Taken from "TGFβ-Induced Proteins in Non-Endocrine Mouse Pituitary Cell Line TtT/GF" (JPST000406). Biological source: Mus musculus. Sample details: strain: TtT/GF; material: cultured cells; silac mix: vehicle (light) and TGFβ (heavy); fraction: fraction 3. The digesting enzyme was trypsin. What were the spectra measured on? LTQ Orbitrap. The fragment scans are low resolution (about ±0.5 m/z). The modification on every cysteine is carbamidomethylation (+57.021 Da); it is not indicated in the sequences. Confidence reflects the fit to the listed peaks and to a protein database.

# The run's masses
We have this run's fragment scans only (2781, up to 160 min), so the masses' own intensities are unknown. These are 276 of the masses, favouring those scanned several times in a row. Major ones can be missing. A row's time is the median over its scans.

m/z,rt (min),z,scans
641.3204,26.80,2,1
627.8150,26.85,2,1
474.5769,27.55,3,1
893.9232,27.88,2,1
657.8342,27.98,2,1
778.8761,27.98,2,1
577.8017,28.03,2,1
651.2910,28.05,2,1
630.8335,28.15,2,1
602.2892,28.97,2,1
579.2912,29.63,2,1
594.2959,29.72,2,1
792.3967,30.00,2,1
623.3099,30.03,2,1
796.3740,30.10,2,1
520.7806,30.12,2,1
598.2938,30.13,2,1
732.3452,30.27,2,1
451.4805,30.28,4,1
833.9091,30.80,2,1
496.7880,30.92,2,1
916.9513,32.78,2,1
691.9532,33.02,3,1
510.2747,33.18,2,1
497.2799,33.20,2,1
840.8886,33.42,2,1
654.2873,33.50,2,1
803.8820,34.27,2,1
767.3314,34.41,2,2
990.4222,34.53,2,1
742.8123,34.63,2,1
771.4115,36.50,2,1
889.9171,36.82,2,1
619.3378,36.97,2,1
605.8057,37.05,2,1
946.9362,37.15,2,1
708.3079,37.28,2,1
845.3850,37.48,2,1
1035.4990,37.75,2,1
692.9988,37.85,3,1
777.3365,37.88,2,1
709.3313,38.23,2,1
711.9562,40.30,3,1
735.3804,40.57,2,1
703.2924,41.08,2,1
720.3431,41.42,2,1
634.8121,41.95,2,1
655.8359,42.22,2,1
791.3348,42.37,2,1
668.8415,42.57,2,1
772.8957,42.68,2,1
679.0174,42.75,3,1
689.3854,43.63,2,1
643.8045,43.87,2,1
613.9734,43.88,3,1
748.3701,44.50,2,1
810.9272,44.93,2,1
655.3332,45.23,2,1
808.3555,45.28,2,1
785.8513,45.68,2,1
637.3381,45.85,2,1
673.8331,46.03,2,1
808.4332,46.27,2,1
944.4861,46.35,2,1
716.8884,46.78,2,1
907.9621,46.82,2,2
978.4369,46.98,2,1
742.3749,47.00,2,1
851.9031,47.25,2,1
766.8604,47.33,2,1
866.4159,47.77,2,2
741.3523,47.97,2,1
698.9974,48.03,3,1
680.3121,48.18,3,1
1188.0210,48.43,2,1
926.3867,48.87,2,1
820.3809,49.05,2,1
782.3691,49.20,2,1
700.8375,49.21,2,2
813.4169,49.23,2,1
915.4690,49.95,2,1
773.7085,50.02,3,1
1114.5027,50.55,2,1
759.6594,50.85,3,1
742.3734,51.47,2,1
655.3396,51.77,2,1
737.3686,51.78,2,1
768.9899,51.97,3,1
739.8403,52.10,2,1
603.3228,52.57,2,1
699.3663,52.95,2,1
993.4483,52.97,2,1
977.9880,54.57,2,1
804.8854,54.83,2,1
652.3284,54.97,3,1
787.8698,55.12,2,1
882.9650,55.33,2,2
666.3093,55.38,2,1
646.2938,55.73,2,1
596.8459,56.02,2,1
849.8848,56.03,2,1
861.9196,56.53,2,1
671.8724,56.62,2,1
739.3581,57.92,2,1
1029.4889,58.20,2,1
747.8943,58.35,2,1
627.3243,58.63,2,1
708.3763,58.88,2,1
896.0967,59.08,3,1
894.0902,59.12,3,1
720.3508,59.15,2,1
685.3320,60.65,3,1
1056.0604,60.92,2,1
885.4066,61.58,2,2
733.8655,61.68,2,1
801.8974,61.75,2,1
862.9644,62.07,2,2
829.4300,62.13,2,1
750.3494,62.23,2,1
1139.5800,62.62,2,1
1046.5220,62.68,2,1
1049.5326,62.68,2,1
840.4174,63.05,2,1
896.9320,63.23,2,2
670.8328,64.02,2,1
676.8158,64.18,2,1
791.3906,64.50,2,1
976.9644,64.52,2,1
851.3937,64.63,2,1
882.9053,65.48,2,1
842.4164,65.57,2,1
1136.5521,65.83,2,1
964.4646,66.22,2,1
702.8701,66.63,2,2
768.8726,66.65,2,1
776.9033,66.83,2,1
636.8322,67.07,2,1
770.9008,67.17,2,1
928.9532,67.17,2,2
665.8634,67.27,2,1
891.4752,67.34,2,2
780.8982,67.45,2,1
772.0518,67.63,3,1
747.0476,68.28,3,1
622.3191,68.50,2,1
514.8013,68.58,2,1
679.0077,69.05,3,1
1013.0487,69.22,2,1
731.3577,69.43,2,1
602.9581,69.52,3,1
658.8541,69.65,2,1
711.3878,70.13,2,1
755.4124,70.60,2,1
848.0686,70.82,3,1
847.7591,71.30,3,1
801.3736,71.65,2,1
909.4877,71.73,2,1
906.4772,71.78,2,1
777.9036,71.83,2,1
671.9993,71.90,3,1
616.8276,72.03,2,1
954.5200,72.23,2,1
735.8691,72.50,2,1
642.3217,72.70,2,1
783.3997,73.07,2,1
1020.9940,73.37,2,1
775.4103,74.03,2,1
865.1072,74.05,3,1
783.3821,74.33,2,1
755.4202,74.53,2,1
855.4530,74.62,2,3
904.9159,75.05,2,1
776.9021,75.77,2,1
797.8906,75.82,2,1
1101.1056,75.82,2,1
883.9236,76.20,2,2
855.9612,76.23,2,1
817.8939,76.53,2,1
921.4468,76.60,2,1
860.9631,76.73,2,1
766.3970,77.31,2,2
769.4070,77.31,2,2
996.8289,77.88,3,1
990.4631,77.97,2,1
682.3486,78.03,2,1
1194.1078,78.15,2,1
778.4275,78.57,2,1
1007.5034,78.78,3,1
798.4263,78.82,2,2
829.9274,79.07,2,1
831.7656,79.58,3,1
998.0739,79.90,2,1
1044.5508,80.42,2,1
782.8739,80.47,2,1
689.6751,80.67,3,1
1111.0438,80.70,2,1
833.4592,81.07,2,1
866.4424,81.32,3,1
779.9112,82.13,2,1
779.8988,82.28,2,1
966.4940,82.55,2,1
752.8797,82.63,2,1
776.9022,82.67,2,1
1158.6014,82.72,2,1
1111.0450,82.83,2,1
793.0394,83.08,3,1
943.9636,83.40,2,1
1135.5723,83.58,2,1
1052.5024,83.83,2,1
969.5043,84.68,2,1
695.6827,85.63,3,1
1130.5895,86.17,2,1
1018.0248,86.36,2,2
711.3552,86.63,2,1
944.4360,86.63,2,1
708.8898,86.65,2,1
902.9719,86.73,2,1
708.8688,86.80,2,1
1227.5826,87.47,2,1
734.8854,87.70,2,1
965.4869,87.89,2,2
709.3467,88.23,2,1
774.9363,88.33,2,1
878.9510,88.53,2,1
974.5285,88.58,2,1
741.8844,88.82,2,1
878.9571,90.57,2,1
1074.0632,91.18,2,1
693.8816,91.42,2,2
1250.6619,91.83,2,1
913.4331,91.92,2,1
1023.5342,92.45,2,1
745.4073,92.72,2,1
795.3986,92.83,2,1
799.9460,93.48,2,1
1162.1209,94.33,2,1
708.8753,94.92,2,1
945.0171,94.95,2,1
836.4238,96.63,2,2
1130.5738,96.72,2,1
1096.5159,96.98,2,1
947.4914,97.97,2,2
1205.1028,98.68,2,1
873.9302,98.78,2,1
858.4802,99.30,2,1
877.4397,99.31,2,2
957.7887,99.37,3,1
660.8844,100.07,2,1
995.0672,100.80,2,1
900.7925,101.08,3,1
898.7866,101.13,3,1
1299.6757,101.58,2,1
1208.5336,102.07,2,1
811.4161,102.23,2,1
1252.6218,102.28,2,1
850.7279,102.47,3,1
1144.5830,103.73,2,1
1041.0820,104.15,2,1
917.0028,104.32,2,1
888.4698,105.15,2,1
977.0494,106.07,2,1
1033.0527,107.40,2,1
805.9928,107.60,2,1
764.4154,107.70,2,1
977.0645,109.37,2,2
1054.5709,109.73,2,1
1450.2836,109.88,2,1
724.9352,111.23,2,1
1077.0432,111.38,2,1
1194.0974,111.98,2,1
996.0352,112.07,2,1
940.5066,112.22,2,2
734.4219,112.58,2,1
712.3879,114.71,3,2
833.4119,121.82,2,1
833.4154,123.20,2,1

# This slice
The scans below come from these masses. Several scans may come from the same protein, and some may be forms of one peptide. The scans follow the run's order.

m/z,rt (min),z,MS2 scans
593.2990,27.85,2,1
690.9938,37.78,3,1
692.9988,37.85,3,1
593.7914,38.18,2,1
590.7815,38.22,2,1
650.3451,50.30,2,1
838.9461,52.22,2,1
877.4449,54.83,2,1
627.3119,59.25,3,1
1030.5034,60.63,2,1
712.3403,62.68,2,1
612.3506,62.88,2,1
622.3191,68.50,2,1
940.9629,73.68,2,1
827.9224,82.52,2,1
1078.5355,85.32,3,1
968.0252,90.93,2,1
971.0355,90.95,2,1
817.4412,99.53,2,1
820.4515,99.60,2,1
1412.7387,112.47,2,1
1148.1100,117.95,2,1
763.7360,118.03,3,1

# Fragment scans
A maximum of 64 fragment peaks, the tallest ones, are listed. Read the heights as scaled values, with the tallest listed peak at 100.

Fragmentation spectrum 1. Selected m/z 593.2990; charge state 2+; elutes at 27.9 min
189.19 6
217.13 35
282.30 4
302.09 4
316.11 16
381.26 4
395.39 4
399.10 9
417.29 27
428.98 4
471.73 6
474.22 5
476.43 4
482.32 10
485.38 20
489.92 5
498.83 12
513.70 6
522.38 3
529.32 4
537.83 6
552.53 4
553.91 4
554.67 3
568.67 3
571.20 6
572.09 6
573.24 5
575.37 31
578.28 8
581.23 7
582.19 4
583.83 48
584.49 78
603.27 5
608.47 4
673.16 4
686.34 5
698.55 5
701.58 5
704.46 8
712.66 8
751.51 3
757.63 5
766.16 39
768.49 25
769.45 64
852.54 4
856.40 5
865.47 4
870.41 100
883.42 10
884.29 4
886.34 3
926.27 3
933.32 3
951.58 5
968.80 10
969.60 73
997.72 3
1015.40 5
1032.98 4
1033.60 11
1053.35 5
Suggested sequence: SEVTGETSLEK(+6) (confidence 0.99)
Annotated peaks:
189.19	a2
217.13	b2
282.30	y2
316.11	b3
395.39	y3
399.10	b4-H2O
417.29	b4
474.22	b5
482.32	y4
485.38	y9(2+)
584.49	precursor-H2O(2+)
603.27	b6
686.34	b7-H2O
704.46	b7
712.66	y6
751.51	y7-H2O
769.45	y7
852.54	y8-H2O
870.41	y8
886.34	b9-H2O
951.58	y9-H2O
969.60	y9
1015.40	b10-H2O
1033.60	b10

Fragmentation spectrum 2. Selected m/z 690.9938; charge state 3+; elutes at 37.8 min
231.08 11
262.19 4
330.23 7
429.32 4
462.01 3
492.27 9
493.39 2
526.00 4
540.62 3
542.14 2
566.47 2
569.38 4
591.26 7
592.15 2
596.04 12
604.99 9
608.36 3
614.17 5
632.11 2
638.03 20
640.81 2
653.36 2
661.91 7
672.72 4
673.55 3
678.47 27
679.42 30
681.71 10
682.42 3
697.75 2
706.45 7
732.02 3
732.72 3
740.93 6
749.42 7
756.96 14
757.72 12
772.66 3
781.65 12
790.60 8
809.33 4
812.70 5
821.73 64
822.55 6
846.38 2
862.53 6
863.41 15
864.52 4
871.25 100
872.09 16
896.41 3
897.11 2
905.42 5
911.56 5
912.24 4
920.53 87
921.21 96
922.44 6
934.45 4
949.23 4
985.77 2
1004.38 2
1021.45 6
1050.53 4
Suggested sequence: IHVSDQELQSANASVDDSR (confidence 0.99)
Annotated peaks:
262.19	y2
492.27	y4
493.39	y4 M+1
526.00	b9(2+)
569.38	b10(2+)
591.26	y5
592.15	y5 M+1
596.04	b11-H2O(2+)
604.99	b11(2+)
661.91	b12(2+)
678.47	y6
740.93	b14(2+)
749.42	y7
781.65	b15-H2O(2+)
790.60	b15(2+)
846.38	y8-NH3
863.41	y8
864.52	y8 M+1
934.45	y9
1021.45	y10
1050.53	b9

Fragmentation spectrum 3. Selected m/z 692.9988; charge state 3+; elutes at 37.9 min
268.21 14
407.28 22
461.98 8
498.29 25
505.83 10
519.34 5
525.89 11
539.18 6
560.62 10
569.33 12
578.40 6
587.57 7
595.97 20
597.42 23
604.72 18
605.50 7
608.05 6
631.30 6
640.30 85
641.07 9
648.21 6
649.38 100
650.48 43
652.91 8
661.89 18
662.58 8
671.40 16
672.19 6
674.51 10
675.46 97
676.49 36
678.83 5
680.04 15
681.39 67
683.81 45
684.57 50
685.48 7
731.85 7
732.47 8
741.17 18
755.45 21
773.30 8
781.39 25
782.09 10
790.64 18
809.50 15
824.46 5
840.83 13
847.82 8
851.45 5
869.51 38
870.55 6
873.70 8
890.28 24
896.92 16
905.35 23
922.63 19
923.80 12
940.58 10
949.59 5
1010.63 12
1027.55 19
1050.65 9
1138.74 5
Against scan 2, this peptide measures about 6.01 Da heavier. Shared peaks include that scan's b9, b9(2+), b12(2+), b14(2+) and b15(2+). Moved by the same mass: scan 2's y2 to 268.21, y4 to 498.29, y5 to 597.42, y6 to 684.57, y7 to 755.45.
Suggested sequence: IHVSDQELQSANASVDDSR(+6) (confidence 0.99)
Annotated peaks:
268.21	y2
461.98	b8(2+) or y9-H2O(2+)
498.29	y4
525.89	b9(2+)
569.33	b10(2+) or y11-H2O(2+)
578.40	y11(2+)
595.97	b11-H2O(2+)
597.42	y5
652.91	b12-H2O(2+)
661.89	b12(2+)
684.57	y6
685.48	y6 M+1
731.85	b14-H2O(2+)
741.17	b14(2+)
755.45	y7
790.64	b15(2+)
809.50	b7
851.45	y8-H2O
869.51	y8
870.55	y8 M+1
922.63	b8
923.80	b8 M+1
940.58	y9
1027.55	y10
1050.65	b9

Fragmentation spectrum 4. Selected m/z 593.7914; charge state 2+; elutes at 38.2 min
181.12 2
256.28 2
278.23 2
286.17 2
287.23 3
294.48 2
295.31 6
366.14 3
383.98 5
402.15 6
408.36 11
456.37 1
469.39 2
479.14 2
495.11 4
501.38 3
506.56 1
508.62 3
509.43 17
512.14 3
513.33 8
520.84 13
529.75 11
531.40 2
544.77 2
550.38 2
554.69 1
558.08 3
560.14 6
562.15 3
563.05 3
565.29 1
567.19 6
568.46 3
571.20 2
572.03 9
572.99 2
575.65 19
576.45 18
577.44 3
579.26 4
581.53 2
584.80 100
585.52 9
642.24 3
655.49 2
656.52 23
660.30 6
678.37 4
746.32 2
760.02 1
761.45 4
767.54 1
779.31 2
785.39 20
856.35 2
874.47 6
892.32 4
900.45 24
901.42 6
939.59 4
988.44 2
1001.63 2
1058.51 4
Suggested sequence: GAGTDEFTLNR(+6) (confidence 0.99)
Annotated peaks:
287.23	b4
295.31	y2
402.15	b5
408.36	y3
501.38	y8(2+)
509.43	y4
513.33	b6-H2O
520.84	y9-H2O(2+)
529.75	y9(2+)
531.40	b6
584.80	precursor-H2O(2+)
656.52	y5
660.30	b7-H2O
678.37	b7
761.45	b8-H2O
785.39	y6
874.47	b9-H2O
900.45	y7
901.42	y7 M+1
988.44	b10-H2O
1058.51	y9

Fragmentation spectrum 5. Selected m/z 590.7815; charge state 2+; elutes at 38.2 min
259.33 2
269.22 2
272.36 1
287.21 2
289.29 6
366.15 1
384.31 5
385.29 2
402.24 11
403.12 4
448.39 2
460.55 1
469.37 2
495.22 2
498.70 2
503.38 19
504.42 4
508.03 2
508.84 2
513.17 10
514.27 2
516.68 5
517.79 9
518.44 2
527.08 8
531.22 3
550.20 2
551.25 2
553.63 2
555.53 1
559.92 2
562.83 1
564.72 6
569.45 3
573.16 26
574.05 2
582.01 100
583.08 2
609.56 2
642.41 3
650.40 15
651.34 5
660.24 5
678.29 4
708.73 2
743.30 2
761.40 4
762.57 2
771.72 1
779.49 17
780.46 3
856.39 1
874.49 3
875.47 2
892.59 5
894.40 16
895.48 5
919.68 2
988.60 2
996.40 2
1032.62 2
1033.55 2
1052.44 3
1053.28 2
Against scan 4, this peptide measures about 6.02 Da lighter. Shared peaks include scan 4's b4, b6 and b7. Shifted by that mass: scan 4's y2 to 289.29, y4 to 503.38, y5 to 650.40, y6 to 779.49, y7 to 894.40.
Suggested sequence: GAGTDEFTLNR (confidence 0.99)
Annotated peaks:
287.21	b4
289.29	y2
402.24	b5 or y3
503.38	y4
504.42	y4 M+1
513.17	b6-H2O
514.27	b6-H2O M+1
517.79	y9-H2O(2+)
531.22	b6
582.01	precursor-H2O(2+)
650.40	y5
651.34	y5 M+1
660.24	b7-H2O
678.29	b7
779.49	y6
780.46	y6 M+1
874.49	b9-H2O
892.59	b9
894.40	y7
895.48	y7 M+1

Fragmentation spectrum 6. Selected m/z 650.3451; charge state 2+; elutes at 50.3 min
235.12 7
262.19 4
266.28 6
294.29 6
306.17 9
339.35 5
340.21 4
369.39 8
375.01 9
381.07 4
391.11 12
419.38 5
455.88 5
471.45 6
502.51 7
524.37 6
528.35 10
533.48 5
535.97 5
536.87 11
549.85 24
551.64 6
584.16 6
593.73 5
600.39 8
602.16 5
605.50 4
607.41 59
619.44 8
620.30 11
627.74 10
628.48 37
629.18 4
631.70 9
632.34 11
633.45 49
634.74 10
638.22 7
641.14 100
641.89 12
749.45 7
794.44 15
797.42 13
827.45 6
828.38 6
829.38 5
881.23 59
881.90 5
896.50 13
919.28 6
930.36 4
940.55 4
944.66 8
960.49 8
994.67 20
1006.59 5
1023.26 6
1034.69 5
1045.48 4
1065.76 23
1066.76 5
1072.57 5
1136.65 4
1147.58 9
Suggested sequence: YAALSDQGLDIK(+6) (confidence 0.99)
Annotated peaks:
235.12	b2
266.28	y2
306.17	b3
381.07	y3
391.11	a4
419.38	b4
641.14	precursor-H2O(2+)
749.45	b7
794.44	y7
881.23	y8
919.28	b9
994.67	y9
1034.69	b10
1065.76	y10
1066.76	y10 M+1
1136.65	y11
1147.58	b11

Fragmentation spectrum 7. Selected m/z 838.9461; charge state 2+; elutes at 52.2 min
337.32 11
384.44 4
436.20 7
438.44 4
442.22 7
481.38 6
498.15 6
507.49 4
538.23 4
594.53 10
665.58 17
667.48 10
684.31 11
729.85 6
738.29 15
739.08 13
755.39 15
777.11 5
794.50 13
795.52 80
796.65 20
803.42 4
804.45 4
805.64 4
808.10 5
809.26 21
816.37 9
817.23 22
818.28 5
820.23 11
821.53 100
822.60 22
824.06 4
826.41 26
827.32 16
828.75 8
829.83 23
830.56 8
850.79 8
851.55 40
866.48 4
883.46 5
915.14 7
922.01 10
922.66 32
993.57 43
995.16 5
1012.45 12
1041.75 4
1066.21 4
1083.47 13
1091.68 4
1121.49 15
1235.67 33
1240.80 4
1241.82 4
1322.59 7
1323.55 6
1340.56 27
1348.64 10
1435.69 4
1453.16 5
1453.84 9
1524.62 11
Suggested sequence: AEQINQAAGEASAVLAK(+6) (confidence 0.99)
Annotated peaks:
337.32	y3
436.20	y4
442.22	b4
507.49	y5
538.23	b5-H2O
594.53	y6
665.58	y7
684.31	b6
738.29	b7-NH3
755.39	b7
794.50	y8
803.42	y16(2+)
826.41	b8
827.32	b8 M+1
829.83	precursor-H2O(2+)
851.55	y9
866.48	b9-NH3
883.46	b9
922.66	y10
993.57	y11
1012.45	b10
1083.47	b11
1121.49	y12
1235.67	y13
1322.59	b14-H2O
1340.56	b14
1348.64	y14
1435.69	b15-H2O
1453.84	b15

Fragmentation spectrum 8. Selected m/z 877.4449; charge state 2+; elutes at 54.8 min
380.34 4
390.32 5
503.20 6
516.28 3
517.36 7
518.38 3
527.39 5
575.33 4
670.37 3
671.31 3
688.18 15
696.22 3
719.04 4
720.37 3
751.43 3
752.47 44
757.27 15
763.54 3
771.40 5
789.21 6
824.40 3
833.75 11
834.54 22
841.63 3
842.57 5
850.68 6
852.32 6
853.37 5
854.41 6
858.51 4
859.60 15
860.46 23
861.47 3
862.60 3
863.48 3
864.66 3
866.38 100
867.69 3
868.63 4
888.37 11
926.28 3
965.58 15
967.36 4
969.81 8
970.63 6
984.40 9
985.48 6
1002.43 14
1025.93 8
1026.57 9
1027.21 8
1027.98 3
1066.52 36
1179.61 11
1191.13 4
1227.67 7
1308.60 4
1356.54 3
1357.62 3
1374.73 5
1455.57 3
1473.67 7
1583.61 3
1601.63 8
Suggested sequence: AMDQEITVNPQFVQK(+6) (confidence 0.99)
Annotated peaks:
380.34	y3
527.39	y4
575.33	b5
670.37	b6-H2O
688.18	b6
719.04	y12(2+)
752.47	y6
771.40	b7-H2O
789.21	b7
860.46	a8
866.38	y7
888.37	b8
965.58	y8
984.40	b9-H2O
1002.43	b9
1066.52	y9
1179.61	y10
1227.67	b11
1308.60	y11
1356.54	b12-H2O
1357.62	b12-NH3
1374.73	b12
1455.57	b13-H2O
1473.67	b13
1583.61	b14-H2O
1601.63	b14

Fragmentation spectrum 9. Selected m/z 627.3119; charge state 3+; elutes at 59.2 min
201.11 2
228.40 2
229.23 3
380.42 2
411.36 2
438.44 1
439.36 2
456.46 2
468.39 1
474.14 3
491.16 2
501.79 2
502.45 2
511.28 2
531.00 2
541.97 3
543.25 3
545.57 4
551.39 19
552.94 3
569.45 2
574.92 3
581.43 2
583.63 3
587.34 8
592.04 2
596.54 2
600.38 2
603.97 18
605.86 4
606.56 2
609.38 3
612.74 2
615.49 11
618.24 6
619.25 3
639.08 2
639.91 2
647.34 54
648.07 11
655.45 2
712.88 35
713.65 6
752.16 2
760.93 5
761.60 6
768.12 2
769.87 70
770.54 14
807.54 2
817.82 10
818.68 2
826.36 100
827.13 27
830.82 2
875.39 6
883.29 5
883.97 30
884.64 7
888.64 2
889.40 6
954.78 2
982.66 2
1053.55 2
Suggested sequence: IDINMSGFNETDDLK(+6)R(+6) (confidence 0.99)
Annotated peaks:
201.11	a2
229.23	b2
501.79	y8(2+)
543.25	y4
551.39	y14(3+)
587.34	b5
603.97	y10(2+)
647.34	y11(2+)
712.88	y12(2+)
769.87	y13(2+)
817.82	y14-H2O(2+) or y14-NH3(2+)
826.36	y14(2+)
883.97	y15(2+)

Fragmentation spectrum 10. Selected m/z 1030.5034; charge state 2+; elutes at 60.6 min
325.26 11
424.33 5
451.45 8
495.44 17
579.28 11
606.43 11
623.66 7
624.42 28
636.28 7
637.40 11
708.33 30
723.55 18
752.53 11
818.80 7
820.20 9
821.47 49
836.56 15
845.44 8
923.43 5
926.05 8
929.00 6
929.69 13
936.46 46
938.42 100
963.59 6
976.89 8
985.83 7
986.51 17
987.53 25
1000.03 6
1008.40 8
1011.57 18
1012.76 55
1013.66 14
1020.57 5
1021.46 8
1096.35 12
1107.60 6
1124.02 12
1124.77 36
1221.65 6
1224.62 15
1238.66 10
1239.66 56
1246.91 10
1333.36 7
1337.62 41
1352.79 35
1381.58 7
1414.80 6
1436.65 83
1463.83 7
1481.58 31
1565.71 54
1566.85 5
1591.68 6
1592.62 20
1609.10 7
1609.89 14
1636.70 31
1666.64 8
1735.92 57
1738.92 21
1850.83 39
Suggested sequence: SFSLTSVELQM(ox)LTNSCVK (confidence 0.90)
Annotated peaks:
708.33	y6
821.47	y7
1021.46	precursor-H2O(2+)
1096.35	y9
1221.65	b11-H2O
1239.66	b11
1352.79	b12
1738.92	y15

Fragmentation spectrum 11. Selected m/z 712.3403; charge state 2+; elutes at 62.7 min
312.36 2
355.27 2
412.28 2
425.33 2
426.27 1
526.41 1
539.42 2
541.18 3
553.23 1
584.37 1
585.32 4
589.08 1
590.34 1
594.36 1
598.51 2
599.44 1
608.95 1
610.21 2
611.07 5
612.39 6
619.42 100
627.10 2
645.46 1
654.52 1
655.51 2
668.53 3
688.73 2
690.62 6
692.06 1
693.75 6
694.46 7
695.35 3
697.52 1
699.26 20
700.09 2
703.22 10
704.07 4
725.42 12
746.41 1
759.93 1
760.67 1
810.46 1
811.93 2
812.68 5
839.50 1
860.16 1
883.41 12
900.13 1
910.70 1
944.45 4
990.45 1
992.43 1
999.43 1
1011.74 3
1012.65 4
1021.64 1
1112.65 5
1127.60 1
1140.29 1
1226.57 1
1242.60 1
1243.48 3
Suggested sequence: ADPQEAINCLMR(+6) (confidence 0.99)
Annotated peaks:
412.28	b4
425.33	y3
541.18	b5
585.32	y4
612.39	b6
619.42	y10(2+)
699.26	y5
700.09	y5 M+1
703.22	precursor-H2O(2+)
725.42	b7
812.68	y6
883.41	y7
1012.65	y8
1112.65	b10
1243.48	b11

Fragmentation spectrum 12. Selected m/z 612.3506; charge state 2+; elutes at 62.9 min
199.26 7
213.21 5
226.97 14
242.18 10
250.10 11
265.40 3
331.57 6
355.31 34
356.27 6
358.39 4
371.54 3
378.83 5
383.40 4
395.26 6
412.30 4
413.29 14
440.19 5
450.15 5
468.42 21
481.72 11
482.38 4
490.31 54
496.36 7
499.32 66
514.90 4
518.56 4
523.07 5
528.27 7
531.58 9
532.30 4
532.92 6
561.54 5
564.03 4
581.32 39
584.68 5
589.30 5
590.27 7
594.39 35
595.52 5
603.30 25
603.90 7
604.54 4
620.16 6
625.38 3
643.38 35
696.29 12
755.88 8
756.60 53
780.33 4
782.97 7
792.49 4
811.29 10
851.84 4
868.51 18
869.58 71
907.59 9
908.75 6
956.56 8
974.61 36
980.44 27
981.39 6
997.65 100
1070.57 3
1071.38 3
Suggested sequence: IIQLLDDYPK(+6) (confidence 0.99)
Annotated peaks:
199.26	a2
226.97	b2
250.10	y2
355.31	b3
356.27	b3 M+1
378.83	y6(2+)
395.26	y3-H2O
413.29	y3
468.42	b4
499.32	y8(2+)
528.27	y4
581.32	b5
603.30	precursor-H2O(2+)
625.38	y5-H2O
643.38	y5
696.29	b6
756.60	y6
811.29	b7
869.58	y7
956.56	b8-H2O
974.61	b8
980.44	y8-NH3
981.39	y8-NH3 M+1
997.65	y8

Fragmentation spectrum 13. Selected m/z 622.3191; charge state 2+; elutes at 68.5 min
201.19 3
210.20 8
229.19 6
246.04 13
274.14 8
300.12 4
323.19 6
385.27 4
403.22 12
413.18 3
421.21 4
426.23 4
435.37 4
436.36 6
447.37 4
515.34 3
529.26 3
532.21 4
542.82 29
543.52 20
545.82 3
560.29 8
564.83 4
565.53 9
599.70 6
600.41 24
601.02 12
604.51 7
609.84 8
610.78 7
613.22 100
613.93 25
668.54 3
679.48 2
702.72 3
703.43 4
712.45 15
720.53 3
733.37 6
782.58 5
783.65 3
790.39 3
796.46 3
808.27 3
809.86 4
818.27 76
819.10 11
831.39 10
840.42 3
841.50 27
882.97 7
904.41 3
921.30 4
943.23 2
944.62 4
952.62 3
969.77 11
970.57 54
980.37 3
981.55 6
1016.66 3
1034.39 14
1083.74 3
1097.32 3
Suggested sequence: CLEEFELLGK(+6) (confidence 0.99)
Annotated peaks:
210.20	y2
246.04	a2
274.14	b2
323.19	y3
385.27	b3-H2O
403.22	b3
436.36	y4
532.21	b4
565.53	y5
613.22	precursor-H2O(2+)
712.45	y6
790.39	b6-H2O
808.27	b6
841.50	y7
952.62	y8-H2O
970.57	y8
1034.39	b8
1083.74	y9

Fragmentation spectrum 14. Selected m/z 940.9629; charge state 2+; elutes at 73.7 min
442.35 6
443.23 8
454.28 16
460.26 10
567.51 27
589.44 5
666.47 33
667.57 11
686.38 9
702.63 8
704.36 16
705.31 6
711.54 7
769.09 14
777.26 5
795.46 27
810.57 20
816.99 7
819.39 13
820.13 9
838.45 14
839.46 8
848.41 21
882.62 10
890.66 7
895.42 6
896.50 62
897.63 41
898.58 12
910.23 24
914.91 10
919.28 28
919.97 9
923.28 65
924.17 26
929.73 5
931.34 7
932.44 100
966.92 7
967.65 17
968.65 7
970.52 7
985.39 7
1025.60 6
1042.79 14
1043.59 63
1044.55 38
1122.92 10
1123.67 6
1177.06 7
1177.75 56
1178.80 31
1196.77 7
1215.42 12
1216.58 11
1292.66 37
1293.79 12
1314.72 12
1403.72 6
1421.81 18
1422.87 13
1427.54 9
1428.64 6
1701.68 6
Suggested sequence: WGTDEDK(+6)FTEVLCLR(+6) (confidence 0.99)
Annotated peaks:
442.35	b4-H2O
443.23	b4-NH3
454.28	y3
460.26	b4
567.51	y4
666.47	y5
667.57	y5 M+1
686.38	b6-H2O
704.36	b6
705.31	b6 M+1
711.54	y11(2+)
769.09	y12(2+)
795.46	y6
819.39	y13(2+)
838.45	b7
839.46	b7 M+1
896.50	y7
897.63	y7 M+1
932.44	precursor-H2O(2+)
985.39	b8
1025.60	y8-H2O
1043.59	y8
1044.55	y8 M+1
1177.75	y9
1178.80	y9 M+1
1292.66	y10
1293.79	y10 M+1
1314.72	b11
1403.72	y11-H2O
1421.81	y11
1422.87	y11 M+1

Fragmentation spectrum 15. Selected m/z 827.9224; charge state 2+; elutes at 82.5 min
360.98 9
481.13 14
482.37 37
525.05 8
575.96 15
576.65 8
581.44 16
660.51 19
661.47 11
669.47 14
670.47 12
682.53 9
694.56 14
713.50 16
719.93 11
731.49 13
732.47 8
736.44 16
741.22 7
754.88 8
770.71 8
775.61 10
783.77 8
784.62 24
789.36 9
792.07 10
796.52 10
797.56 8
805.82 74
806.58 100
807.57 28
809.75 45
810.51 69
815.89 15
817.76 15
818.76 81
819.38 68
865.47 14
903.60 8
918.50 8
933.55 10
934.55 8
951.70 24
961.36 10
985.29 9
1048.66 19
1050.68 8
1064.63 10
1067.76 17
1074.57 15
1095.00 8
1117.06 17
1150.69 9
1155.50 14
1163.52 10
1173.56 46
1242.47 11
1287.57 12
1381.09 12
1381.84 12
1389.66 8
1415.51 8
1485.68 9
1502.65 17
Suggested sequence: CITDTLQELVNQSK(+6) (confidence 0.99)
Annotated peaks:
482.37	y4
581.44	y5
694.56	y6
806.58	y7-NH3
807.57	y7-NH3 M+1
818.76	precursor-H2O(2+)
933.55	y8-H2O or a8
951.70	y8
961.36	b8
1064.63	y9
1074.57	b9
1155.50	b10-H2O
1173.56	b10
1287.57	b11
1381.84	y12
1415.51	b12
1485.68	b13-NH3
1502.65	b13

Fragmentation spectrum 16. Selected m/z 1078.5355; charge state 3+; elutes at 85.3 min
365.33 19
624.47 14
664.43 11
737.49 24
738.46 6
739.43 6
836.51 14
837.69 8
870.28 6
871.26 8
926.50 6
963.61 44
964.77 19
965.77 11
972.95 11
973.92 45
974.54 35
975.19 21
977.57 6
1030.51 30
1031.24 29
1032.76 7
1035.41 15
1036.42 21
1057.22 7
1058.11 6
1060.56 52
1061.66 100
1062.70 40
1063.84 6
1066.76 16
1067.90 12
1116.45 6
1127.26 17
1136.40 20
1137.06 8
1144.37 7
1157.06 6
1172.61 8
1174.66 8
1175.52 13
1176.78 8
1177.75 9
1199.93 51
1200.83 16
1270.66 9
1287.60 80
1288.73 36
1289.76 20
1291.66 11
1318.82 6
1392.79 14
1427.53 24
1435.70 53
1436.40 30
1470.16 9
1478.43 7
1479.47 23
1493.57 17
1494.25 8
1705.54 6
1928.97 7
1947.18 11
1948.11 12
Suggested sequence: MQHLNPDPQLIPDQITTDVNPECLVSPR(+6) (confidence 0.90)
Annotated peaks:
365.33	y3
624.47	b5
737.49	y6
738.46	y6 M+1
836.51	b7
837.69	b7 M+1
871.26	b15(2+)
963.61	y8
964.77	y8 M+1
973.92	y17(2+)
1030.51	y18(2+)
1060.56	y9-NH3
1061.66	b9
1062.70	b9 M+1
1127.26	b20-H2O(2+)
1136.40	b20(2+)
1174.66	b10
1176.78	y10
1199.93	y21(2+)
1270.66	b11-NH3
1287.60	b11
1288.73	b11 M+1
1291.66	y11
1392.79	y12
1470.16	b26-H2O(2+) or b26-NH3(2+)
1493.57	y13
1928.97	y17-H2O
1947.18	y17
1948.11	y17 M+1

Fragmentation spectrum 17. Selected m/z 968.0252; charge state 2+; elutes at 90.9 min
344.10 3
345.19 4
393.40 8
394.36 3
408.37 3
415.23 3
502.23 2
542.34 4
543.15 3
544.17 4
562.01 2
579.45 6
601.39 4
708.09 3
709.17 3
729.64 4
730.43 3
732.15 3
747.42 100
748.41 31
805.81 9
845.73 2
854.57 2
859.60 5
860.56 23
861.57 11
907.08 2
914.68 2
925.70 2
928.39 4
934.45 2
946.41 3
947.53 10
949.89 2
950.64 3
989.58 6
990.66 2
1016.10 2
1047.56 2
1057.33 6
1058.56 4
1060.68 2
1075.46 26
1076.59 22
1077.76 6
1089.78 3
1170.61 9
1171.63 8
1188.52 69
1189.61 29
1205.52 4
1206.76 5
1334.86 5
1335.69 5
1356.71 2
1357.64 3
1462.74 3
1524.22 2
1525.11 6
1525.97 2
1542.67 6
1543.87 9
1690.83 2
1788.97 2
Suggested sequence: VLIFQEESEIPASVFVK (confidence 0.99)
Annotated peaks:
393.40	y3
394.36	y3 M+1
579.45	y5
601.39	b5
732.15	y13(2+)
747.42	y7
748.41	y7 M+1
805.81	y14(2+)
859.60	b7
860.56	y8
861.57	y8 M+1
928.39	b8-H2O
946.41	b8
989.58	y9
990.66	y9 M+1
1075.46	b9
1170.61	b10-H2O
1188.52	b10
1189.61	b10 M+1
1205.52	y11
1334.86	y12
1335.69	y12 M+1
1356.71	b12
1462.74	y13
1542.67	b14
1788.97	b16

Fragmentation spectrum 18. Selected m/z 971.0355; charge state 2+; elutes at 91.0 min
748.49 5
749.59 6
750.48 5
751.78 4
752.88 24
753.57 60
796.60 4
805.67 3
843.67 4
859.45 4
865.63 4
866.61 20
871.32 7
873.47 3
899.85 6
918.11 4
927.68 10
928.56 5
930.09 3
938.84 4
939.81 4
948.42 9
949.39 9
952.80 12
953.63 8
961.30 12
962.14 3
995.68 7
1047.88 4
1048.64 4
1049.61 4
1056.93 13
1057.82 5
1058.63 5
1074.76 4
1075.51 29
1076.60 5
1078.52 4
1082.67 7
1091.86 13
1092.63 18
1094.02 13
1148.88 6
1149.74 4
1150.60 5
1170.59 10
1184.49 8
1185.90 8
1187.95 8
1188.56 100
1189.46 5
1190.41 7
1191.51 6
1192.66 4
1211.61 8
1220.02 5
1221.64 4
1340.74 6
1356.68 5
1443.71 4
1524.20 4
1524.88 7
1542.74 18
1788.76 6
Compared with scan 17, the neutral mass is about 6.02 Da heavier. Recurring here: scan 17's b7, b9, b10, b12, b14 and b16. Shifted by that mass: that scan's y7 to 753.57, y8 to 866.61, y9 to 995.68, y11 to 1211.61, y12 to 1340.74.
Suggested sequence: VLIFQEESEIPASVFVK(+6) (confidence 0.99)
Annotated peaks:
753.57	y7
859.45	b7
866.61	y8
995.68	y9
1058.63	b9-NH3
1075.51	b9
1076.60	b9 M+1
1082.67	y10
1170.59	b10-H2O
1188.56	b10
1189.46	b10 M+1
1211.61	y11
1340.74	y12
1356.68	b12
1443.71	b13
1524.88	b14-H2O
1542.74	b14
1788.76	b16

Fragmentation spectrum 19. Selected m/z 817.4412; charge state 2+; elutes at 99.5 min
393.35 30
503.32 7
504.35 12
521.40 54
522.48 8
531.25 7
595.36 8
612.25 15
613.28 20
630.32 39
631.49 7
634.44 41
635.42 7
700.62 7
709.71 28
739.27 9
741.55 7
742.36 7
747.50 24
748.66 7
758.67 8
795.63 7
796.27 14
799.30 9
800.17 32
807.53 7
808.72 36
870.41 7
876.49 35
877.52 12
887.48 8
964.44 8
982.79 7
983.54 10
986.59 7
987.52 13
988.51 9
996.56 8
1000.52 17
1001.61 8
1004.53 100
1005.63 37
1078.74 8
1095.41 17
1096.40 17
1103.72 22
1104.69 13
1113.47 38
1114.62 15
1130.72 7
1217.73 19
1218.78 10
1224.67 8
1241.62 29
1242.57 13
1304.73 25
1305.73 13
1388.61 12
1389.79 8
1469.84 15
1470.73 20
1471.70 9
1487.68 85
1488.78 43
Suggested sequence: TDLSNVQELLQFVK (confidence 0.99)
Annotated peaks:
393.35	y3
504.35	y4-NH3
521.40	y4
522.48	y4 M+1
531.25	b5
612.25	b6-H2O
613.28	b6-NH3
630.32	b6
631.49	b6 M+1
634.44	y5
635.42	y5 M+1
700.62	y12-H2O(2+)
709.71	y12(2+)
747.50	y6
748.66	y6 M+1
808.72	precursor-H2O(2+)
870.41	b8-NH3
876.49	y7
877.52	y7 M+1
887.48	b8
983.54	b9-NH3
986.59	y8-H2O
987.52	y8-NH3
988.51	y8-NH3 M+1
1000.52	b9
1001.61	b9 M+1
1004.53	y8
1005.63	y8 M+1
1103.72	y9
1104.69	y9 M+1
1113.47	b10
1114.62	b10 M+1
1217.73	y10
1218.78	y10 M+1
1224.67	b11-NH3
1241.62	b11
1242.57	b11 M+1
1304.73	y11
1305.73	y11 M+1
1388.61	b12
1389.79	b12 M+1
1469.84	b13-H2O
1470.73	b13-NH3
1471.70	b13-NH3 M+1
1487.68	b13
1488.78	b13 M+1

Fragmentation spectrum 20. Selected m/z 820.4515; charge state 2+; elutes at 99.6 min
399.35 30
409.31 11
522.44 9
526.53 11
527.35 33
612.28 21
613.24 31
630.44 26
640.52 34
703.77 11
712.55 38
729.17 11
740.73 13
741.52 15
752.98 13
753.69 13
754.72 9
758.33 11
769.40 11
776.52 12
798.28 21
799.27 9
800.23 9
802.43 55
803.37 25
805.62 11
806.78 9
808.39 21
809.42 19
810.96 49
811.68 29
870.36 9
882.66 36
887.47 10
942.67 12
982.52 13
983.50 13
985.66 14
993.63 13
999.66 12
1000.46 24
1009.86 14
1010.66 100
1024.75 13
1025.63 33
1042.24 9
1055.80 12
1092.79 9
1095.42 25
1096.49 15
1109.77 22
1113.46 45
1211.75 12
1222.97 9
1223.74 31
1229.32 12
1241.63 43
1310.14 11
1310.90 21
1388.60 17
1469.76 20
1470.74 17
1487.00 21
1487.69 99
Relative to scan 19, the neutral mass is about 6.02 Da heavier. Shared peaks include scan 19's b6, b8, b9, b10, b11, b12 and b13. Shifted by that mass: that scan's y3 to 399.35, y4 to 527.35, y5 to 640.52, y6 to 753.69, y7 to 882.66.
Suggested sequence: TDLSNVQELLQFVK(+6) (confidence 0.99)
Annotated peaks:
399.35	y3
527.35	y4
612.28	b6-H2O
613.24	b6-NH3
630.44	b6
640.52	y5
712.55	y12(2+)
753.69	y6
758.33	b7
810.96	precursor-H2O(2+)
870.36	b8-NH3
882.66	y7
887.47	b8
982.52	b9-H2O
983.50	b9-NH3
993.63	y8-NH3
1000.46	b9
1010.66	y8
1092.79	y9-NH3
1109.77	y9
1113.46	b10
1223.74	y10
1241.63	b11
1310.90	y11
1388.60	b12
1469.76	b13-H2O
1470.74	b13-H2O M+1
1487.69	b13

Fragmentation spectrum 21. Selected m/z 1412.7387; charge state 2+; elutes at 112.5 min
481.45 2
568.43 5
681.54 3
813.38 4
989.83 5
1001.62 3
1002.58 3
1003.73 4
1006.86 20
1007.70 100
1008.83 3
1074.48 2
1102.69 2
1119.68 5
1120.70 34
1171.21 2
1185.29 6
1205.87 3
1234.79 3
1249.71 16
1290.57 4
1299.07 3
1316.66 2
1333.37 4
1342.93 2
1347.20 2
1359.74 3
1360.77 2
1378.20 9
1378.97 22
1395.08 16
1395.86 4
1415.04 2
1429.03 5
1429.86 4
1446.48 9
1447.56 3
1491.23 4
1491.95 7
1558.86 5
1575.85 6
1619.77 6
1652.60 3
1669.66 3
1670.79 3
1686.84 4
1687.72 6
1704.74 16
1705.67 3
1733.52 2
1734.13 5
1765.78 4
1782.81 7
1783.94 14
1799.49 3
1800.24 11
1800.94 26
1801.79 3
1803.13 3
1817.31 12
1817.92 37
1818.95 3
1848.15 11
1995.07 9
Suggested sequence: NLEVLNFFNNQIEELPTQISSLQK(+6) (confidence 0.99)
Annotated peaks:
481.45	y4
568.43	y5
681.54	y6
813.38	b7-NH3
1007.70	y9
1008.83	y9 M+1
1074.48	b9-NH3
1102.69	y10-H2O
1120.70	y10
1185.29	y20(2+)
1234.79	y21(2+)
1249.71	y11
1316.66	b11-NH3
1378.97	y12
1446.48	b12
1447.56	b12 M+1
1491.95	y13
1558.86	b13-NH3
1575.85	b13
1686.84	b14-H2O
1687.72	b14-NH3
1704.74	b14
1705.67	b14 M+1
1734.13	y15
1800.94	b15-NH3
1801.79	b15-NH3 M+1
1817.92	b15
1818.95	b15 M+1
1848.15	y16
1995.07	y17

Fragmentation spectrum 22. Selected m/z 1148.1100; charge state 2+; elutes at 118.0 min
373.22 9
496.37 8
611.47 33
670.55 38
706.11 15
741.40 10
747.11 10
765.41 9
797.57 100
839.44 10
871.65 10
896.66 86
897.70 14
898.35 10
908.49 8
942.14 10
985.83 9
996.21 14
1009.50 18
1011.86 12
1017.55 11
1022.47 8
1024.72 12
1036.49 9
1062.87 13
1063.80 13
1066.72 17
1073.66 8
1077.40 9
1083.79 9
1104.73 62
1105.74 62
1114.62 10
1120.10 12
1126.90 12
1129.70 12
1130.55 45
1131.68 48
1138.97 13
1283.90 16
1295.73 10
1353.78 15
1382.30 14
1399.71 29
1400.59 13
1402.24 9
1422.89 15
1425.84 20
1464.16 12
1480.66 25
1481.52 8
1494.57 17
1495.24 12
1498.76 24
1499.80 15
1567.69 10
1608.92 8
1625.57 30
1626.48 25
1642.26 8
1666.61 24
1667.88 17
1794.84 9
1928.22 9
Suggested sequence: INALTAASEAACLIVSVDETIK(+6) (confidence 0.90)
Annotated peaks:
496.37	y4 or b5-NH3
611.47	y5
797.57	y7
871.65	b9
896.66	y8
897.70	y8 M+1
1009.50	y9
1104.73	y10-H2O
1138.97	precursor-H2O(2+)
1353.78	y12
1399.71	b14
1400.59	b14 M+1
1498.76	b15
1499.80	b15 M+1
1667.88	b17-NH3

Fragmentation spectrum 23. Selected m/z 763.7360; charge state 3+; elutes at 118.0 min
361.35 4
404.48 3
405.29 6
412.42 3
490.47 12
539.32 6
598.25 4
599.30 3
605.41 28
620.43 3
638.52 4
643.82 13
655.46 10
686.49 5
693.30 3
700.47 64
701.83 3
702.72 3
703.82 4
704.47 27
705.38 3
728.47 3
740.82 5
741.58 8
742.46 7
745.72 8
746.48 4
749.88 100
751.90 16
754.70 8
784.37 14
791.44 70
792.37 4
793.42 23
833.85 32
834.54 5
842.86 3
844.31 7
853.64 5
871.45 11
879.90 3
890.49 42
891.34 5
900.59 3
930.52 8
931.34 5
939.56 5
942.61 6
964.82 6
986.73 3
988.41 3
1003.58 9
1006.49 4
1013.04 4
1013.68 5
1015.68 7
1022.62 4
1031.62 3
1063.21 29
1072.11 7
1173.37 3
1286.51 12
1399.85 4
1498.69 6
Compared with scan 22, this peptide measures about 6.02 Da lighter. The peaks in common include scan 22's b9, b14 and b15. Shifted by that mass: that scan's y5 to 605.41, y7 to 791.44, y8 to 890.49, y9 to 1003.58.
Suggested sequence: INALTAASEAACLIVSVDETIK (confidence 0.99)
Annotated peaks:
361.35	y3
412.42	b4
490.47	y4
605.41	y5
643.82	b13(2+)
655.46	b7
686.49	y6-H2O
700.47	b14(2+)
704.47	y6
705.38	y6 M+1
749.88	b15(2+)
784.37	b16-H2O(2+)
791.44	y7
792.37	y7 M+1
793.42	b16(2+)
833.85	b17-H2O(2+)
871.45	b9
890.49	y8
891.34	y8 M+1
900.59	b18(2+)
930.52	y18-H2O(2+)
939.56	y18(2+)
942.61	b10
1003.58	y9
1006.49	b20-H2O(2+)
1013.68	b11
1015.68	b20(2+)
1022.62	y20-H2O(2+)
1031.62	y20(2+)
1063.21	b21-H2O(2+)
1072.11	b21(2+)
1399.85	b14
1498.69	b15

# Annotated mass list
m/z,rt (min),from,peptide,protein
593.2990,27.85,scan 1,SEVTGETSLEK(+6),Ifi211 (or a close relative)
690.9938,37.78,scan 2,IHVSDQELQSANASVDDSR,Uba1
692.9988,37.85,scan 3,IHVSDQELQSANASVDDSR(+6),Uba1
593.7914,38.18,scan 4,GAGTDEFTLNR(+6),Anxa3
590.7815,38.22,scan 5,GAGTDEFTLNR,Anxa3
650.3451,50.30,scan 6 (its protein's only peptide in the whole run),YAALSDQGLDIK(+6),Palld (rests on one peptide)
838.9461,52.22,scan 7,AEQINQAAGEASAVLAK(+6),Stoml2
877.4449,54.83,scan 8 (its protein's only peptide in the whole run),AMDQEITVNPQFVQK(+6),Cops3 (rests on one peptide)
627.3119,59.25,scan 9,IDINMSGFNETDDLK(+6)R(+6),Pls3
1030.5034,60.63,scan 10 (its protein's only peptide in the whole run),SFSLTSVELQM(ox)LTNSCVK,Bcr (rests on one peptide)
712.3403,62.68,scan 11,ADPQEAINCLMR(+6),Napa
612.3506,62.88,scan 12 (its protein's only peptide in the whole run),IIQLLDDYPK(+6),Rplp0 (rests on one peptide)
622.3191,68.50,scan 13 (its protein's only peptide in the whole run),CLEEFELLGK(+6),Eif3c (rests on one peptide)
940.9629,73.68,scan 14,WGTDEDK(+6)FTEVLCLR(+6),Anxa3
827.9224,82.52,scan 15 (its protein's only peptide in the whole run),CITDTLQELVNQSK(+6),Nup155 (rests on one peptide)
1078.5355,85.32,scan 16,MQHLNPDPQLIPDQITTDVNPECLVSPR(+6),Fermt2
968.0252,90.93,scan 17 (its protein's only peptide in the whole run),VLIFQEESEIPASVFVK,Cavin2 (rests on one peptide)
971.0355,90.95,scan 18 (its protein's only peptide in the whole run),VLIFQEESEIPASVFVK(+6),Cavin2 (rests on one peptide)
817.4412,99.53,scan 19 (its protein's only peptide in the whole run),TDLSNVQELLQFVK,Poglut1 (rests on one peptide)
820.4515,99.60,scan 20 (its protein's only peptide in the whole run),TDLSNVQELLQFVK(+6),Poglut1 (rests on one peptide)
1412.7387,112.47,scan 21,NLEVLNFFNNQIEELPTQISSLQK(+6),Rsu1
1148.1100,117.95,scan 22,INALTAASEAACLIVSVDETIK(+6),Cct7
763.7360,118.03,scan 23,INALTAASEAACLIVSVDETIK,Cct7

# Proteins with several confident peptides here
- Scans 4, 5 and 14: 2 peptides of Annexin A3 (Anxa3, O35639). These scans cover residues 190-204 and 264-274 of its 323 residues.